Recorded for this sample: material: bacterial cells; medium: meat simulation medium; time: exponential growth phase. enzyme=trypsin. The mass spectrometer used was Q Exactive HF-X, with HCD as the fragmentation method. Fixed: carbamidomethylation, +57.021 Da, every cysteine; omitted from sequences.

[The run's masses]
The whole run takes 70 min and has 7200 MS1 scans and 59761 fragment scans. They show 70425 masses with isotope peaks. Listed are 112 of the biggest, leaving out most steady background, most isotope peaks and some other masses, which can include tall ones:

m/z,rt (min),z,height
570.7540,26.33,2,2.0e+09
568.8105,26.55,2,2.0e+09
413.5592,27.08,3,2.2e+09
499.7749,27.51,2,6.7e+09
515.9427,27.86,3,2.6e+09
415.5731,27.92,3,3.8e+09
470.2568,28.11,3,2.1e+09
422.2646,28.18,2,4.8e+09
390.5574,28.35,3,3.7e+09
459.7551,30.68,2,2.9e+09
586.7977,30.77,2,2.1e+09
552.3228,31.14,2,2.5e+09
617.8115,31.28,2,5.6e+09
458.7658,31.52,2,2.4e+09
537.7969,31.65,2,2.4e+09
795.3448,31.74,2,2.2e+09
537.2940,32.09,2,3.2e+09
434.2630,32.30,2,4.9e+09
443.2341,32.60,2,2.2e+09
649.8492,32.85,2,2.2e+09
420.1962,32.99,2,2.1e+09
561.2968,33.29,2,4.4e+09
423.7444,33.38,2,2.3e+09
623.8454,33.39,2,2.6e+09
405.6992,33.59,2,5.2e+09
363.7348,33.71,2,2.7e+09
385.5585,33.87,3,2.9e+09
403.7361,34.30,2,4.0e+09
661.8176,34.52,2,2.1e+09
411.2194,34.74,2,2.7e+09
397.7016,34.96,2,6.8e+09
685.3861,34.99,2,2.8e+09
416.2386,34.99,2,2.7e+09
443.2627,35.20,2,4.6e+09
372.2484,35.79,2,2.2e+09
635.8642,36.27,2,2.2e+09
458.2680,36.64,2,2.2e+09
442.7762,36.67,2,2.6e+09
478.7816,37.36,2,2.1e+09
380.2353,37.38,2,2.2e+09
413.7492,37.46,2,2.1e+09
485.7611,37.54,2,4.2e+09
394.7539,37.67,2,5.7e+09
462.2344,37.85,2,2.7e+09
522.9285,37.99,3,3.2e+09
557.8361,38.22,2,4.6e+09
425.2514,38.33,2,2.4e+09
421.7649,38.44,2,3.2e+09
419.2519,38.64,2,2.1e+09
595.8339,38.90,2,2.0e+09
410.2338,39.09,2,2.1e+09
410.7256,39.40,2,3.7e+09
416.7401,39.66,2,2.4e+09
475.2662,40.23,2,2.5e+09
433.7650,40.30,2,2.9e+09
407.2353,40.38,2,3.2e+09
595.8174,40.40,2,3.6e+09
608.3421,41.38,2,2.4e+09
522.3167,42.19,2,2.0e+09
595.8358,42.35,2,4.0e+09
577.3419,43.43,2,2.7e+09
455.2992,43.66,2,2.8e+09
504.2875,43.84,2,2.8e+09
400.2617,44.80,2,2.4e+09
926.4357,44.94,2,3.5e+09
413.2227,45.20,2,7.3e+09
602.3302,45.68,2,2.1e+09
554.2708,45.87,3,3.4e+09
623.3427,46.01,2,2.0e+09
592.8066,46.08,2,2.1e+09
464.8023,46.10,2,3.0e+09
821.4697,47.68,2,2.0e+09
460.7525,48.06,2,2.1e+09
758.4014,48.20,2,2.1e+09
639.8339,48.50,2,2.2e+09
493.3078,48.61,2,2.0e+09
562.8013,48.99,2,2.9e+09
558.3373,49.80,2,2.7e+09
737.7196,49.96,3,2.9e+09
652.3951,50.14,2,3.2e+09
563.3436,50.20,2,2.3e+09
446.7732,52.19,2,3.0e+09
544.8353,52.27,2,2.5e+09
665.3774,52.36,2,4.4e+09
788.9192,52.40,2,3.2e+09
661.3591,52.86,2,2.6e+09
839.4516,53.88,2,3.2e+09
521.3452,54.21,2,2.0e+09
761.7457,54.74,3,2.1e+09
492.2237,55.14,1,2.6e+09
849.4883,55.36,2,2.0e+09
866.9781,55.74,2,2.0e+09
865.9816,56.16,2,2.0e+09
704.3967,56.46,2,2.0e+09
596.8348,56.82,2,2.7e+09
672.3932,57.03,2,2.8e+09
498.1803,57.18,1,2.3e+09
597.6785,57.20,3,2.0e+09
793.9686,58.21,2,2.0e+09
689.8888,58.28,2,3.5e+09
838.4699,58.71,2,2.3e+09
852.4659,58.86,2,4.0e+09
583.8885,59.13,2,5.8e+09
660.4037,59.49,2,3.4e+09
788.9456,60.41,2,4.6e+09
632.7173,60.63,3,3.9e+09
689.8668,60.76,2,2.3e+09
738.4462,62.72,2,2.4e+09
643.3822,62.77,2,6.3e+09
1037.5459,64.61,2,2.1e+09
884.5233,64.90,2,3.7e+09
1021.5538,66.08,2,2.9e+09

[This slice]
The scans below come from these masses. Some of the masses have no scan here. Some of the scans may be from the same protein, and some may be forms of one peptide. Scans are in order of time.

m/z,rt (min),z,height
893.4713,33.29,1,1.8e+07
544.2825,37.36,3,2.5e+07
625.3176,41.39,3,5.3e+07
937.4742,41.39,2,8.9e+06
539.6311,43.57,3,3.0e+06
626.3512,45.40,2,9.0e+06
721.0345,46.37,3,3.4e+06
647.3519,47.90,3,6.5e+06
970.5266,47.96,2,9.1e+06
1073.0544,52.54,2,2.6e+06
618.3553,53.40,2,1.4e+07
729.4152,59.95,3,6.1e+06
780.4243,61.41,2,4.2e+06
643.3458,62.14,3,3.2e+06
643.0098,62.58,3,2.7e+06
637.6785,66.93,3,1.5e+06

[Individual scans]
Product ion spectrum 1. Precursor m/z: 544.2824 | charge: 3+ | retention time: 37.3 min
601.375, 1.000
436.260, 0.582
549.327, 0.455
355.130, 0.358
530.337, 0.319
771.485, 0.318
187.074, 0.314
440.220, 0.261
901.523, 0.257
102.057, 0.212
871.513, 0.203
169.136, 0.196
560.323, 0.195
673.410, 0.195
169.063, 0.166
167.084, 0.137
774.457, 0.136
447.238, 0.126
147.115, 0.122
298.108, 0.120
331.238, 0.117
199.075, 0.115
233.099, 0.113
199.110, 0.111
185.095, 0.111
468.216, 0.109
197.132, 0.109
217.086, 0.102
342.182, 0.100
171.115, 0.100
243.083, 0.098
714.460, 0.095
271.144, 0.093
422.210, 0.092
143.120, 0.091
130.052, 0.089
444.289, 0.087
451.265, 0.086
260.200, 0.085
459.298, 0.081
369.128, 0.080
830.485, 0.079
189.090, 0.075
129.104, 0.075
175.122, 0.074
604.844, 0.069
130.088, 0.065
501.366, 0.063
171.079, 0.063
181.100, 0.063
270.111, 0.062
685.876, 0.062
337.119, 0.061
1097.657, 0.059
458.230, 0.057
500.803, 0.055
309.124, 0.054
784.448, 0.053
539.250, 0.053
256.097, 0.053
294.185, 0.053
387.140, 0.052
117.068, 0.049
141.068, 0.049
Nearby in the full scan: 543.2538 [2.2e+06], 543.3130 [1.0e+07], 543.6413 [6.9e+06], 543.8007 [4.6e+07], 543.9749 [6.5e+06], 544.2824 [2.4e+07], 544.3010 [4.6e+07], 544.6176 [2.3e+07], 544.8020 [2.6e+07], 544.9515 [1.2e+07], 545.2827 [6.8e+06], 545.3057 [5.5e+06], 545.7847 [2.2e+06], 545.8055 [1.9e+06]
Explained peaks: y1 175.122, y7 830.485, y8 901.523, y8^2+ 451.265, y9^2+ 500.803, y10 1097.657, y10^2+ 549.327, y13^2+ 685.876, y11-H2O^2+ 604.844, b2-H2O 243.083, b4-H2O 387.140, a1 102.057, a2 233.099
Top hit: EMGSEPVADDVVVKR (probable)
Source protein: Chorismate synthase (aroC, A0A1D2LVS9)
Likely also present: EGEGIAAQALK (2+, m/z 543.80): y1 147.115, b2 187.074, y2 260.200, y3 331.238, y4 459.298, y5 530.337, y6 601.375, y7 714.460, y8 771.485

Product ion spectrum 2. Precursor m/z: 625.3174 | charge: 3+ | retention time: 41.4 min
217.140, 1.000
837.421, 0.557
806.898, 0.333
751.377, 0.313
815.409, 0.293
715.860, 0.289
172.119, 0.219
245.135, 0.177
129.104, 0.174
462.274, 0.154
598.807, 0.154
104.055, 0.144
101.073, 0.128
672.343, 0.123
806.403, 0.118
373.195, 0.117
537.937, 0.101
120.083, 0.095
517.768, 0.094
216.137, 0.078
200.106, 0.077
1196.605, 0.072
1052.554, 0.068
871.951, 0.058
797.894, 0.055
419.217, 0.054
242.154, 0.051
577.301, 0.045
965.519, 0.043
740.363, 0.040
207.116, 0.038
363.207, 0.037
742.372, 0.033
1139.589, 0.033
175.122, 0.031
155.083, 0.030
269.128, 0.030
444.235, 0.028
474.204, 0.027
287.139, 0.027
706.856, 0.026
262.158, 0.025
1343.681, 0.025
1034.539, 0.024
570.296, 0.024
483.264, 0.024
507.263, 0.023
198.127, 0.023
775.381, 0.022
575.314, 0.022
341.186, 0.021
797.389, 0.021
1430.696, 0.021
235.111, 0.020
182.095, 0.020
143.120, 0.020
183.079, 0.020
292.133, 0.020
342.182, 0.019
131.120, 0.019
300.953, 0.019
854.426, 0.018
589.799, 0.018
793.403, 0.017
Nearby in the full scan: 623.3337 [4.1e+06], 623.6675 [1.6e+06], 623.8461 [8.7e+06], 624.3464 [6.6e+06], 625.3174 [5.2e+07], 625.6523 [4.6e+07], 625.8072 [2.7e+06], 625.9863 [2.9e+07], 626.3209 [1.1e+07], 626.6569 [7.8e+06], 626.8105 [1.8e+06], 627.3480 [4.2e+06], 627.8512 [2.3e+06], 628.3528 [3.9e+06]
Explained peaks: y1 175.122, y2 262.158, y3 363.207, y4 462.274, y5 577.301, y6 740.363, y7 837.421, y7^2+ 419.217, y8 965.519, y8^2+ 483.264, y9 1052.554, y10 1139.589, y10^2+ 570.296, y11 1196.605, y11^2+ 598.807, y12 1343.681, y12^2+ 672.343, y13^2+ 715.860, y14^2+ 751.377, y15^2+ 815.409, y16^2+ 871.951, b2 245.135, b3 373.195, b4 444.235, b15^2+ 806.898, y9-H2O 1034.539, y11-H2O^2+ 589.799, y13-H2O^2+ 706.856, y14-H2O^2+ 742.372, y15-H2O^2+ 806.403, b15-H2O^2+ 797.894, a2 217.140, int SK-H2O 198.127, int QA 200.106, int SF-CO 207.116, int SK 216.137, int SF 235.111, int IQ 242.154, int QAS-H2O 269.128, int QAS 287.139, int SFG 292.133, Q immonium 101.073, M immonium 104.055, F immonium 120.083
Top hit: MIQASFGSSKPYDVTSR (confident)
Source protein: Putative oxidoreductase, NAD-binding domain protein (BTBSAS_40125, A0A2X0S8Z2)

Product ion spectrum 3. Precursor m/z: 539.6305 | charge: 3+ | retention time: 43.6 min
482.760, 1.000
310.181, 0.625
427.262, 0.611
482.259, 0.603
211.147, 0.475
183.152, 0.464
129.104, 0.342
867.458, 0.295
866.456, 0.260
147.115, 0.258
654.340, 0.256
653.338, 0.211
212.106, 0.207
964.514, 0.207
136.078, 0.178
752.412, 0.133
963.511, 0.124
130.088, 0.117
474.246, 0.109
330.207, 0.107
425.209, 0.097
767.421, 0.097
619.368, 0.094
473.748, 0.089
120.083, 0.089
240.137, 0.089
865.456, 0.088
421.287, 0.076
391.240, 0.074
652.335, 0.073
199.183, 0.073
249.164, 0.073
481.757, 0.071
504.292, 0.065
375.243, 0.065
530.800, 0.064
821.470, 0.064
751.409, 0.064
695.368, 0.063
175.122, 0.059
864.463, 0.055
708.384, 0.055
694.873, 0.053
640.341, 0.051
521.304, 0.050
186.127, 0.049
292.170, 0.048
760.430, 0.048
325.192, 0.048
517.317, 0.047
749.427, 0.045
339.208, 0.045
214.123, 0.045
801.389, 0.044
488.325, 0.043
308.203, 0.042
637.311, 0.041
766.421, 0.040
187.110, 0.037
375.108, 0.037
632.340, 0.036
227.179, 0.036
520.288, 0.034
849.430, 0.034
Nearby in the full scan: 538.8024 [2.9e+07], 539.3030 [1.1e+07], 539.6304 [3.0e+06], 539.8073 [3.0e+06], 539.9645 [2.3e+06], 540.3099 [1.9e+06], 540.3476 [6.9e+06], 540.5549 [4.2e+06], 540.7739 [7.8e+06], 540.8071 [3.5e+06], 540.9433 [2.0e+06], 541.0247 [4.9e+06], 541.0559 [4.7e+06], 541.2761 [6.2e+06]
Explained peaks: y1 147.115, y3 391.240, y4 520.288, y6 749.427, y7 864.463, b2 211.147, b3 339.208, b6 640.341, y1-H2O 129.104, y1-NH3 130.088, y12-H2O^2+ 694.873, y13-H2O^2+ 751.409, a2 183.152, F immonium 120.083, y12-H2O^2+ iso1 695.368
Top hit: PLQSVDIDTKEPFK (confident)
Source protein: Chorismate synthase (aroC, A0A1D2LVS9)

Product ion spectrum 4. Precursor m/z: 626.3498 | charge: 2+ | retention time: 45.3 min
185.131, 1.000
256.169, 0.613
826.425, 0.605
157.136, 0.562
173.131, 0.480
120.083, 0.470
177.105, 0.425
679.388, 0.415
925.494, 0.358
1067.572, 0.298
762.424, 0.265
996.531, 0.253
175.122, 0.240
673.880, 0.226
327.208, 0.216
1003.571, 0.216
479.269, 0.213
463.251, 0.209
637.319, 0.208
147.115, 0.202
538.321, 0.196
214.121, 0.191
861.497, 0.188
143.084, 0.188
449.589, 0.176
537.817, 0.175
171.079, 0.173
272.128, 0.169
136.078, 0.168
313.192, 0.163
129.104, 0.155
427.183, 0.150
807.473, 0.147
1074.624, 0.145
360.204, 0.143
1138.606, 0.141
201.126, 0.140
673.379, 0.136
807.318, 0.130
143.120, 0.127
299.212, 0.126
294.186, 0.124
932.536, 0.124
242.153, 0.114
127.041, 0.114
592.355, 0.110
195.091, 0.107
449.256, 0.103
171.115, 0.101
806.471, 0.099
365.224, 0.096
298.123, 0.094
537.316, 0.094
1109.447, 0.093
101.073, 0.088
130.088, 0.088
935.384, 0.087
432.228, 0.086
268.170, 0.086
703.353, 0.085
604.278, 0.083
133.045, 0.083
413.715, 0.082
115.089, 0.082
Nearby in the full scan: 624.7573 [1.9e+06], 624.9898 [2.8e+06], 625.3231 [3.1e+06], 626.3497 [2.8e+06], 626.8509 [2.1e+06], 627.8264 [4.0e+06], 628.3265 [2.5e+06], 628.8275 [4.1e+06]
Explained peaks: y1 147.115, y2 294.186, y3 365.224, y4 479.269, y5 592.355, y6 679.388, y7 826.425, y7^2+ 413.715, y8 925.494, y8^2+ 463.251, y9 996.531, y10 1067.572, y11 1138.606, b2 185.131, b3 256.169, b4 327.208, y1-H2O 129.104, y1-NH3 130.088, y7-CH4SO 762.424, y8-CH4SO 861.497, y9-CH4SO 932.536, y10-CH4SO 1003.571, a2 157.136, a4 299.212, int AA-CO 115.089, int AA 143.084, int AV-CO 143.120, int AV 171.115, int SI-CO 173.131, int SI 201.126, int AAA 214.121, int AAV 242.153, int AAAV 313.192, F immonium 120.083
Top hit: IAAAVM[+15.9949]SINAFK (confident)
Source protein: Chorismate synthase (aroC, A0A1D2LVS9)

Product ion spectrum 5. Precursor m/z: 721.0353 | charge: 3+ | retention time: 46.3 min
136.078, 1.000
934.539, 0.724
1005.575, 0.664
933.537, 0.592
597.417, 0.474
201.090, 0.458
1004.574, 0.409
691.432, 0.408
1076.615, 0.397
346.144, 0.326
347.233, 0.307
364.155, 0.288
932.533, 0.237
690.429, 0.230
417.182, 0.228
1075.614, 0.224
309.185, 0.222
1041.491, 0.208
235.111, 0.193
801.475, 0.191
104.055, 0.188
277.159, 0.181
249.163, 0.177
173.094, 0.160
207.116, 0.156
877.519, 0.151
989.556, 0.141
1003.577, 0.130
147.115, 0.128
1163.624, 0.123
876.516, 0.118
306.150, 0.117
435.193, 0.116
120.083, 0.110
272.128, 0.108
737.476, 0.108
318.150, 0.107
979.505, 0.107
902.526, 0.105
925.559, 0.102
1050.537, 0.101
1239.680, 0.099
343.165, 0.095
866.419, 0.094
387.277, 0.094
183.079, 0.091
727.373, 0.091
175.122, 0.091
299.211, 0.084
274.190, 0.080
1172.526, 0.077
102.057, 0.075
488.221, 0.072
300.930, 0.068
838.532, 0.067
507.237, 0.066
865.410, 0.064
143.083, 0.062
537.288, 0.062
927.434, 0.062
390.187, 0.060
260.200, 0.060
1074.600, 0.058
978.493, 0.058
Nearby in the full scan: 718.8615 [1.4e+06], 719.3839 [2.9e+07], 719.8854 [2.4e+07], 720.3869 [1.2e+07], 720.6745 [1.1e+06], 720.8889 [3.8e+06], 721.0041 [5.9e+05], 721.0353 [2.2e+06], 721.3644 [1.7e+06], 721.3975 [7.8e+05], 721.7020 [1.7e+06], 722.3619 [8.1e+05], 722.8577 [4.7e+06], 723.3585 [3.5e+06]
Explained peaks: y1 175.122, y2 274.190, y3 387.277, y5 597.417, y5^2+ 299.211, y7 801.475, y8 902.526, y9 989.556, b2 173.094, b5 537.288, b9 927.434, b11 1041.491, b12 1172.526, y7-CH4SO 737.476, y9-CH4SO 925.559, E immonium 102.057, M immonium 104.055, F immonium 120.083
Top hit: ATNHLGGFEGGMSTGM[+15.9949]PIIVR (confident)
Source protein: Chorismate synthase (aroC, A0A1D2LVS9)

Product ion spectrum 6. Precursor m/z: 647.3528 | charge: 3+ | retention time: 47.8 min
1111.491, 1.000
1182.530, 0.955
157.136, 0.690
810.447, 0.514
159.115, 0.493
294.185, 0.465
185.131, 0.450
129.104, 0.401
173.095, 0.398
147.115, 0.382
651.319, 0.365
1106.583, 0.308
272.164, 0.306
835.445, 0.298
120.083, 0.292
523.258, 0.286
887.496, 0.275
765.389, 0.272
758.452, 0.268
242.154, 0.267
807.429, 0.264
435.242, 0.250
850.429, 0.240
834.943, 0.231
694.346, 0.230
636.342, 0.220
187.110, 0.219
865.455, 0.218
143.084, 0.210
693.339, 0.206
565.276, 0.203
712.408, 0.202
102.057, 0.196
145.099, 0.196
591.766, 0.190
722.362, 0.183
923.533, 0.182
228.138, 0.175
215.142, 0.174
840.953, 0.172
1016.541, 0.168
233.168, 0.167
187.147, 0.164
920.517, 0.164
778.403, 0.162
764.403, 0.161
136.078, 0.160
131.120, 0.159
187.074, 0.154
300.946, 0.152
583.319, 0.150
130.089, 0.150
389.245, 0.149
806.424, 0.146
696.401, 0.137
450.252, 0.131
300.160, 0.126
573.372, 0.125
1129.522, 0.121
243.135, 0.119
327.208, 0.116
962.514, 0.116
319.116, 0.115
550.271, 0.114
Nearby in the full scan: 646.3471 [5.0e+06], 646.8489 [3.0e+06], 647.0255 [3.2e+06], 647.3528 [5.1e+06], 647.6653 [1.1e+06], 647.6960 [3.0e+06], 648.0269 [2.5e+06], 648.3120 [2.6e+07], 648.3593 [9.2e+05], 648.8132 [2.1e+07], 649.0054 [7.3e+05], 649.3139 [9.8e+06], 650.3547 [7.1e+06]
Explained peaks: y3 435.242, y4 550.271, y5 651.319, y6 764.403, y7 865.455, y14^2+ 778.403, b2 173.095, b3 272.164, b10 962.514, b16^2+ 834.943, a2 145.099, Y immonium 136.078, b16^2+ iso1 835.445
Top hit: TAVLGGDKGYITITDYPR (confident)
Source protein: Putative oxidoreductase, NAD-binding domain protein (BTBSAS_40125, A0A2X0S8Z2)
Likely also present: KPVEELNIEEGQALIEK (3+, m/z 647.03): y1 147.115, y3 389.245, y5 573.372, b5 583.319, b6 696.401, y7 758.452, b7 810.447, y8 887.496, b8 923.533, y9 1016.541

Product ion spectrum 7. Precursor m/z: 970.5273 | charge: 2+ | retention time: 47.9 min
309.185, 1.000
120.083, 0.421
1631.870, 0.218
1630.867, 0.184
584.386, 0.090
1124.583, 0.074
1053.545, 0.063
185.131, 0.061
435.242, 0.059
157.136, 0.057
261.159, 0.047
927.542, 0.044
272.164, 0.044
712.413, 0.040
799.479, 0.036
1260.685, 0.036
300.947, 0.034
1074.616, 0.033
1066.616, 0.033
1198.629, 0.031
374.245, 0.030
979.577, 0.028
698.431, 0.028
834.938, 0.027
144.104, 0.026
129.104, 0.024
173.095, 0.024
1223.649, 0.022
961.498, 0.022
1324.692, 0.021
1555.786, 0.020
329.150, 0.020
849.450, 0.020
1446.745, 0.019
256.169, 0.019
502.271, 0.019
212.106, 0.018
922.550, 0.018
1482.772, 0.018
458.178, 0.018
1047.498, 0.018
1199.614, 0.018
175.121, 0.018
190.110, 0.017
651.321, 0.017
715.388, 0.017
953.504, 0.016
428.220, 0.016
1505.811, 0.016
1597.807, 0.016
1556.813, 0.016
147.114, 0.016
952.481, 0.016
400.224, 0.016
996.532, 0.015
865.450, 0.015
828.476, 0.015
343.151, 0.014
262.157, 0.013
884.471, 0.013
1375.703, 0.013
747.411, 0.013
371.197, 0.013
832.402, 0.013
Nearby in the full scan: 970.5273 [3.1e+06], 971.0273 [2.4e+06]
Same neutral mass as scan 6, in a different charge state and at about the same time. The peaks in common include scan 6's b2, b3, b16^2+, y3, y5 and y7.
Explained peaks: y1 175.121, y3 435.242, y5 651.321, y7 865.450, y10 1198.629, y14 1555.786, y16^2+ 884.471, b2 173.095, b3 272.164, b9^2+ 400.224, b15 1505.811, b16^2+ 834.938, y8-NH3 961.498, y9-NH3 1124.583
Top hit: TAVLGGDKGYITITDYPR (probable)
Source protein: Putative oxidoreductase, NAD-binding domain protein (BTBSAS_40125, A0A2X0S8Z2)

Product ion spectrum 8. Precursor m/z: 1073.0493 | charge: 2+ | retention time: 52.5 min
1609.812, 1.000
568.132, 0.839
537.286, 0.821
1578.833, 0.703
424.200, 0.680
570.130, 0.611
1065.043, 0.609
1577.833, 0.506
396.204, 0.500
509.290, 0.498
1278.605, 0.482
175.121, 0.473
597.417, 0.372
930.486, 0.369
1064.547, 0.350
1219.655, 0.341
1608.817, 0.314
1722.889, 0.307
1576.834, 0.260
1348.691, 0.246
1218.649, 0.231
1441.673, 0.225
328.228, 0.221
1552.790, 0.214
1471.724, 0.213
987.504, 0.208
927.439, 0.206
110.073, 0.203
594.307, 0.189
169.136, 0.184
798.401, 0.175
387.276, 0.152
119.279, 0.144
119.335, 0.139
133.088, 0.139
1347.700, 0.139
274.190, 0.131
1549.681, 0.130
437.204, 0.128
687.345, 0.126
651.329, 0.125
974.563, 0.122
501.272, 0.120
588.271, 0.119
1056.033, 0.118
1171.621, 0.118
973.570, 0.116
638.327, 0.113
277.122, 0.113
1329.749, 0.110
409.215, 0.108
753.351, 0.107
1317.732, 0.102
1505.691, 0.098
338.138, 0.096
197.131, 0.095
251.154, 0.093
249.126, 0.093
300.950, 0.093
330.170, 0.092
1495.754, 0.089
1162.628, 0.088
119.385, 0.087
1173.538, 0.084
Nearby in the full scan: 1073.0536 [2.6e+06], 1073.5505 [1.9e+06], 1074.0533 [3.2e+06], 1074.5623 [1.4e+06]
Relative to scan 5, the neutral mass is about 16.00 Da lighter. Shared peaks include scan 5's b5, b9, y1, y2, y3 and y5. Moved by the same mass: scan 5's y9 to 973.570.
Explained peaks: y1 175.121, y2 274.190, y3 387.276, y5 597.417, y9 973.570, y12 1218.649, y13 1347.700, y16 1608.817, b4 424.200, b5 537.286, b6 594.307, b7 651.329, b8 798.401, b9 927.439, a4 396.204, a5 509.290, H immonium 110.073, y12 iso1 1219.655
Top hit: ATNHLGGFEGGMSTGMPIIVR (confident)
Source protein: Chorismate synthase (aroC, A0A1D2LVS9)

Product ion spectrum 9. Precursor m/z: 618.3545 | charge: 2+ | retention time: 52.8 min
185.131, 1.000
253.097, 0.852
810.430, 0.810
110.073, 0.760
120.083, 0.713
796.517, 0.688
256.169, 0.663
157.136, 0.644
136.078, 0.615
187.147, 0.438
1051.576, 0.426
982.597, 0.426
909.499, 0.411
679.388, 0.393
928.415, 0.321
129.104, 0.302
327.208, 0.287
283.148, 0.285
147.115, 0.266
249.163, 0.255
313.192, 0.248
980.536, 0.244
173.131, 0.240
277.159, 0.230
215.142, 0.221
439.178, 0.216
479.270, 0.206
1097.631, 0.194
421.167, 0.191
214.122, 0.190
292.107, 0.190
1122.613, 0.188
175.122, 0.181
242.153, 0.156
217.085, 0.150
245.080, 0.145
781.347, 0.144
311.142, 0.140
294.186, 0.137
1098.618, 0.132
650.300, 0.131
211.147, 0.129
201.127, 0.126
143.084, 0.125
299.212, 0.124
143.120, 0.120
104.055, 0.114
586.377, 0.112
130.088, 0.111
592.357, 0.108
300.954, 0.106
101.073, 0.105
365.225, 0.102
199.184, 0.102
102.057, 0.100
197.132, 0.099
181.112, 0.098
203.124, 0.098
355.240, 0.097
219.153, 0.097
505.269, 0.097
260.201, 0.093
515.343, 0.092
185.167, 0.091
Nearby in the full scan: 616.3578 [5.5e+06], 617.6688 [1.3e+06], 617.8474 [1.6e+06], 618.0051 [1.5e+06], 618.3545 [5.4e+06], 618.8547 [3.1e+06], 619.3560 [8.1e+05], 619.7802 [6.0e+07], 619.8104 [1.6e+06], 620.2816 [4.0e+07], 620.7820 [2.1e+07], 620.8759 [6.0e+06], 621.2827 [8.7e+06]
Against scan 4, the neutral mass is about 15.99 Da lighter. The peaks in common include that scan's b3, b4, y1, y2, y3, y4, y5 and y6. Shifted by that mass: that scan's y7 to 810.430, y8 to 909.499, y9 to 980.536, y10 to 1051.576, y11 to 1122.613.
Explained peaks: y1 147.115, y2 294.186, y3 365.225, y4 479.270, y5 592.357, y6 679.388, y7 810.430, y8 909.499, y9 980.536, y10 1051.576, y11 1122.613, b2 185.131, b3 256.169, b4 327.208, y1-H2O 129.104, y1-NH3 130.088, y2-NH3 277.159, a2 157.136, a4 299.212, int AA 143.084, int SI-CO 173.131, int SI 201.127, int AAA 214.122, int AAV 242.153, int AAAV 313.192, M immonium 104.055, F immonium 120.083
Top hit: IAAAVMSINAFK (confident)
Source protein: Chorismate synthase (aroC, A0A1D2LVS9)
Likely also present: HDWPIAILNR (2+, m/z 617.85): y1 175.122, b2 253.097, b3 439.178, y5 586.377, y7 796.517, y8 982.597, y9 1097.631

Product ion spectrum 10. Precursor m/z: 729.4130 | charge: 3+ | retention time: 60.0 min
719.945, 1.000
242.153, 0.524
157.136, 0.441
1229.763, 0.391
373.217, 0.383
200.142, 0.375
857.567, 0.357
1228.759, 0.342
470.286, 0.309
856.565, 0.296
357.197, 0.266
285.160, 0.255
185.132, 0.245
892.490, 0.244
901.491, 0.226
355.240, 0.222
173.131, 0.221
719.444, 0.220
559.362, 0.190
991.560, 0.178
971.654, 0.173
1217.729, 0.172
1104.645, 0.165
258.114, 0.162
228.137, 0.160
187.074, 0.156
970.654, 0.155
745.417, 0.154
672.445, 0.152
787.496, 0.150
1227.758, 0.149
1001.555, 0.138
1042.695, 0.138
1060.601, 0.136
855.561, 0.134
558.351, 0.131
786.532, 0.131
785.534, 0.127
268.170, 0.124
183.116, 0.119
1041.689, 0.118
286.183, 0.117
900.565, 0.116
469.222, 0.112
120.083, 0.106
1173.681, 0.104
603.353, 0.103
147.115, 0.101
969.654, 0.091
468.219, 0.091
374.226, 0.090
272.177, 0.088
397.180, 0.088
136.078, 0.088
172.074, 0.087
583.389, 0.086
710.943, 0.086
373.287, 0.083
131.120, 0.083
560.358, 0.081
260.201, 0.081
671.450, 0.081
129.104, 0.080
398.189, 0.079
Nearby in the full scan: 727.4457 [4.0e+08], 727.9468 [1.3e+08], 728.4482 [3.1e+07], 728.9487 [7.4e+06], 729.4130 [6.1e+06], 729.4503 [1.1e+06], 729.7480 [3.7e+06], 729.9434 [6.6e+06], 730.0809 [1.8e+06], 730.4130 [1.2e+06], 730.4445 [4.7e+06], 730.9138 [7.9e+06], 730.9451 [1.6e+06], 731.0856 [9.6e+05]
Explained peaks: y1 147.115, y5 603.353, y8 900.565, y16^2+ 901.491, y18^2+ 1001.555, b2 185.132, b3 286.183, y1-H2O 129.104, y16-H2O^2+ 892.490, b3-H2O 268.170, a2 157.136
Top hit: AITVNSSELEEIIALAQEKK (probable)
Source protein: Putative oxidoreductase, NAD-binding domain protein (BTBSAS_40125, A0A2X0S8Z2)
Likely also present: LQILVFSATIPEK (2+, m/z 729.94): b2 242.153, b3 355.240, y3 373.217, y7 745.417, y9 991.560, y10 1104.645, y11 1217.729

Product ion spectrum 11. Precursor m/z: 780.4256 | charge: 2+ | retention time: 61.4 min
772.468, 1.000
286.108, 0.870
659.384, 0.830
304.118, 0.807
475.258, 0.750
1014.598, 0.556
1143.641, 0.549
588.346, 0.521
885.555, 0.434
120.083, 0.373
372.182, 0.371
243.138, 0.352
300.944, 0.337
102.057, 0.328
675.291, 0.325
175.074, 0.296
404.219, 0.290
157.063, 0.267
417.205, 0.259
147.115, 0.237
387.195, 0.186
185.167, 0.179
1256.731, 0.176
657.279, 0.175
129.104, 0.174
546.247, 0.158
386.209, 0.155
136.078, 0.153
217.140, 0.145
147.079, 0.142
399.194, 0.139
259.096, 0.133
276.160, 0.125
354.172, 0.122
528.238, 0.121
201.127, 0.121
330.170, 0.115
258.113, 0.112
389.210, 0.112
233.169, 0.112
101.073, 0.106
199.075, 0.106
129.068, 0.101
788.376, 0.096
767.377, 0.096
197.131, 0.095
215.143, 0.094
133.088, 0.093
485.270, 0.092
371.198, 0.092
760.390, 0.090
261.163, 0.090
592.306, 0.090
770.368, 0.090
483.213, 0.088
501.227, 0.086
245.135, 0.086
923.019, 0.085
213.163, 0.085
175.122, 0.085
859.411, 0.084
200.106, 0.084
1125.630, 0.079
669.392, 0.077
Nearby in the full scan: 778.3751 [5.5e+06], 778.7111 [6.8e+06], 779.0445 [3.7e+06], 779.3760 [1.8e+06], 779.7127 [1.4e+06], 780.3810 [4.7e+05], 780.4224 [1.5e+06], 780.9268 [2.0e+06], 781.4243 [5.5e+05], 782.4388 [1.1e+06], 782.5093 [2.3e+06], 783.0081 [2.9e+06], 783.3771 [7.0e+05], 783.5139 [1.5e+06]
Explained peaks: y1 147.115, y2 276.160, y3 404.219, y4 475.258, y5 588.346, y6 659.384, y7 772.468, y8 885.555, y9 1014.598, y10 1143.641, y11 1256.731, b2 175.074, b3 304.118, b4 417.205, b5 546.247, b6 675.291, b7 788.376, y1-H2O 129.104, y3-H2O 386.209, y3-NH3 387.195, y10-H2O 1125.630, b2-H2O 157.063, b3-H2O 286.108, b4-H2O 399.194, b5-H2O 528.238, b6-H2O 657.279, b7-H2O 770.368, a2 147.079, a4 389.210, int AQ 200.106, int EL-CO 215.143, int EL 243.138, int QE 258.113, int EE 259.096, int SEL 330.170, int ELE-H2O 354.172, int ELE 372.182, int LEEI 485.270, int ELEE 501.227, Q immonium 101.073, E immonium 102.057
Top hit: SSELEEIIALAQEK (confident)
Source protein: Putative oxidoreductase, NAD-binding domain protein (BTBSAS_40125, A0A2X0S8Z2)

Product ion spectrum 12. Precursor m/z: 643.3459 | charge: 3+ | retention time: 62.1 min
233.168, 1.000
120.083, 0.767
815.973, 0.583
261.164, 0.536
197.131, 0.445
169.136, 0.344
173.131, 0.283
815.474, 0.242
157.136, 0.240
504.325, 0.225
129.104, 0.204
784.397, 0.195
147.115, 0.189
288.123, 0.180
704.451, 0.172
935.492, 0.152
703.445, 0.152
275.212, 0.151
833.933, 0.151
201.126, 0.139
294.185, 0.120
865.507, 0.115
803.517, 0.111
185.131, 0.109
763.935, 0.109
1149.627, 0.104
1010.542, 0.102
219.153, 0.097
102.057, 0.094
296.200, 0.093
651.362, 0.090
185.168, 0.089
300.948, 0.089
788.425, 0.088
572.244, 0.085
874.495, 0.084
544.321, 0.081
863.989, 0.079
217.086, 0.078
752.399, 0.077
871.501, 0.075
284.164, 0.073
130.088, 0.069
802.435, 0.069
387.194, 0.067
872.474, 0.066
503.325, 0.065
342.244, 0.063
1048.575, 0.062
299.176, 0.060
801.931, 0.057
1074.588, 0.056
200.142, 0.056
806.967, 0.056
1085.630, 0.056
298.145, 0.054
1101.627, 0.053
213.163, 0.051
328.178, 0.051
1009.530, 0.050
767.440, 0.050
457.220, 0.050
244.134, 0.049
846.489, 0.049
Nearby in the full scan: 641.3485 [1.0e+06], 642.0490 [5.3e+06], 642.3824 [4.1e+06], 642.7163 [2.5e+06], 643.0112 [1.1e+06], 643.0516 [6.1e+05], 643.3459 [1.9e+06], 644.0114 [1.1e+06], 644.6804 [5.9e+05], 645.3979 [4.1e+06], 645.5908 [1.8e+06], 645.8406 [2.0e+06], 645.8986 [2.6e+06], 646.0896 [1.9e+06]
Explained peaks: y1 147.115, y2 294.185, y4 504.325, y5 651.362, y6 788.425, y7 935.492, y8 1048.575, y9 1149.627, y13^2+ 784.397, y14^2+ 833.933, b2 261.164, y1-H2O 129.104, y1-NH3 130.088, y9-CH4SO 1085.630, y13-CH4SO^2+ 752.399, y14-CH4SO^2+ 801.931, a2 233.168, int SEA 288.123, int VSEA 387.194, E immonium 102.057, F immonium 120.083, y14-CH4SO^2+ iso1 802.435
Top hit: LFVSEAMTIFHM[+15.9949]PLFK isolated at M+1 (confident)
Source protein: Putative oxidoreductase, NAD-binding domain protein (BTBSAS_40125, A0A2X0S8Z2)

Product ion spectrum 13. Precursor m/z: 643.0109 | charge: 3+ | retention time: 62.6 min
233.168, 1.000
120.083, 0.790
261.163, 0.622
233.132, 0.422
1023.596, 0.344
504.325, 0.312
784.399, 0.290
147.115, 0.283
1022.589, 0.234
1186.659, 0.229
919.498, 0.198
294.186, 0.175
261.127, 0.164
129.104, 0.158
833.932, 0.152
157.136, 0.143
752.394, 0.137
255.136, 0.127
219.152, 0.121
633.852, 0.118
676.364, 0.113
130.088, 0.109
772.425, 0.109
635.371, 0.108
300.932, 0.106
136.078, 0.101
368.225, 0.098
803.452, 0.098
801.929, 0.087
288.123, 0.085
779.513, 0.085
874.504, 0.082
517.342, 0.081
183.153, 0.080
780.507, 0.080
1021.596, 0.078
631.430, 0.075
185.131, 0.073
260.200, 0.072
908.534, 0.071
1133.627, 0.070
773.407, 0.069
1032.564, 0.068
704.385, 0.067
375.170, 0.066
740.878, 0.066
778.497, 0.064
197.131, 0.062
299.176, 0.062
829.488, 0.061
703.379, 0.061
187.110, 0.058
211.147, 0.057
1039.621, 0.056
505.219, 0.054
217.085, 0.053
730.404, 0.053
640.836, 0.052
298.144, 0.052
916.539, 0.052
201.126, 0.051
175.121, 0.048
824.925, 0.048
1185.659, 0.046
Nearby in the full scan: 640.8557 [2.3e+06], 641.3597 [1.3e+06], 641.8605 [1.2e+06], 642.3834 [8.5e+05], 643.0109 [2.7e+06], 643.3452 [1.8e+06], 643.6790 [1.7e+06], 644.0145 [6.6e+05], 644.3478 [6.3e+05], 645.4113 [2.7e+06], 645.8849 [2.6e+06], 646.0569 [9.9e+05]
Explained peaks: y1 147.115, y2 294.186, y4 504.325, y5 635.371, y6 772.425, y7 919.498, y9 1133.627, y10^2+ 640.836, y11^2+ 676.364, y12^2+ 740.878, y13^2+ 784.399, y14^2+ 833.932, b2 261.163, y1-H2O 129.104, y1-NH3 130.088, y13-CH4SO^2+ 752.394, y14-CH4SO^2+ 801.929, y14-H2O^2+ 824.925, a2 233.168, int PL-CO 183.153, int VS 187.110, int PL 211.147, int SE 217.085, int SEA 288.123, F immonium 120.083
Top hit: LFVSEAM[+15.9949]TIFHMPLFK (confident)
Source protein: Putative oxidoreductase, NAD-binding domain protein (BTBSAS_40125, A0A2X0S8Z2)

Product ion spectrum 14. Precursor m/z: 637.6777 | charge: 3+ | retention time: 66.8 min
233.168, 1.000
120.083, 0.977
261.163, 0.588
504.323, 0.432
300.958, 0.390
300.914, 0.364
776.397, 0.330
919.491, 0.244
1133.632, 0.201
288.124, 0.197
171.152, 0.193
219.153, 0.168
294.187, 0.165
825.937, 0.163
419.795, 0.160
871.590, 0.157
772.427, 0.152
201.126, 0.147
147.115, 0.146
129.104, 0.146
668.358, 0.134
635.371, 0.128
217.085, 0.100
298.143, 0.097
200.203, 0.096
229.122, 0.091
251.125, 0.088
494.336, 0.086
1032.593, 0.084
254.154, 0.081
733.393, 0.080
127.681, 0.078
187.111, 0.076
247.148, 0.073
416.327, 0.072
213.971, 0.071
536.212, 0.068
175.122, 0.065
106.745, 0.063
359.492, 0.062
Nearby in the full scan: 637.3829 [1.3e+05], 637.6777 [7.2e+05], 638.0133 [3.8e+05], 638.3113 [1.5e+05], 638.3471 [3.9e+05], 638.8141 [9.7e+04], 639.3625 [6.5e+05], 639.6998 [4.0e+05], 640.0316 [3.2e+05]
Against scan 13, this peptide measures about 16.00 Da lighter. Recurring here: that scan's b2, y1, y2, y4, y5, y6, y7 and y9. Moved by the same mass, divided by the ion's charge: scan 13's y11^2+ to 668.358, y13^2+ to 776.397, y14^2+ to 825.937.
Explained peaks: y1 147.115, y2 294.187, y4 504.323, y5 635.371, y6 772.427, y7 919.491, y8 1032.593, y9 1133.632, y11^2+ 668.358, y13^2+ 776.397, y14^2+ 825.937, b2 261.163, y1-H2O 129.104, a2 233.168, int VS 187.111, int SE 217.085, int FV-CO 219.153, int FV 247.148, int SEA 288.124, F immonium 120.083
Top hit: LFVSEAMTIFHMPLFK (confident)
Source protein: Putative oxidoreductase, NAD-binding domain protein (BTBSAS_40125, A0A2X0S8Z2)

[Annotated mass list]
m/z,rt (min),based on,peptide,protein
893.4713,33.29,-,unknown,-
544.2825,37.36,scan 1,EMGSEPVADDVVVKR,aroC
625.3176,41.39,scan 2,MIQASFGSSKPYDVTSR,"Putative oxidoreductase, NAD-binding domain protein (A0A2X0S8Z2)"
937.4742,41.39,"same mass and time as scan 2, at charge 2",MIQASFGSSKPYDVTSR,"Putative oxidoreductase, NAD-binding domain protein (A0A2X0S8Z2)"
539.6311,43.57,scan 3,PLQSVDIDTKEPFK,aroC
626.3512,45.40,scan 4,IAAAVM[+15.9949]SINAFK,aroC
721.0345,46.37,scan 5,ATNHLGGFEGGMSTGM[+15.9949]PIIVR,aroC
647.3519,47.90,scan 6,TAVLGGDKGYITITDYPR,"Putative oxidoreductase, NAD-binding domain protein (A0A2X0S8Z2)"
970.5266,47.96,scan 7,TAVLGGDKGYITITDYPR,"Putative oxidoreductase, NAD-binding domain protein (A0A2X0S8Z2)"
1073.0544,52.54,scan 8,ATNHLGGFEGGMSTGMPIIVR,aroC
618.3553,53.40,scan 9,IAAAVMSINAFK,aroC
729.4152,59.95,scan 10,AITVNSSELEEIIALAQEKK,"Putative oxidoreductase, NAD-binding domain protein (A0A2X0S8Z2)"
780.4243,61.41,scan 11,SSELEEIIALAQEK,"Putative oxidoreductase, NAD-binding domain protein (A0A2X0S8Z2)"
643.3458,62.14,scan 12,LFVSEAMTIFHM[+15.9949]PLFK isolated at M+1,"Putative oxidoreductase, NAD-binding domain protein (A0A2X0S8Z2)"
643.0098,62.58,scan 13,LFVSEAM[+15.9949]TIFHMPLFK,"Putative oxidoreductase, NAD-binding domain protein (A0A2X0S8Z2)"
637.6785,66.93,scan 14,LFVSEAMTIFHMPLFK,"Putative oxidoreductase, NAD-binding domain protein (A0A2X0S8Z2)"

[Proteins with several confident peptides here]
- Scans 1, 3, 4, 5, 8 and 9: 4 peptides of Chorismate synthase (aroC, A0A1D2LVS9). These scans cover residues 87-101, 244-255, 288-308 and 320-333 of its 389 residues.
- Scans 2, 6, 7, 10, 11, 12, 13 and 14: 5 peptides of Putative oxidoreductase, NAD-binding domain protein (BTBSAS_40125, A0A2X0S8Z2). These scans cover residues 104-139, 155-171 and 244-261 of its 331 residues.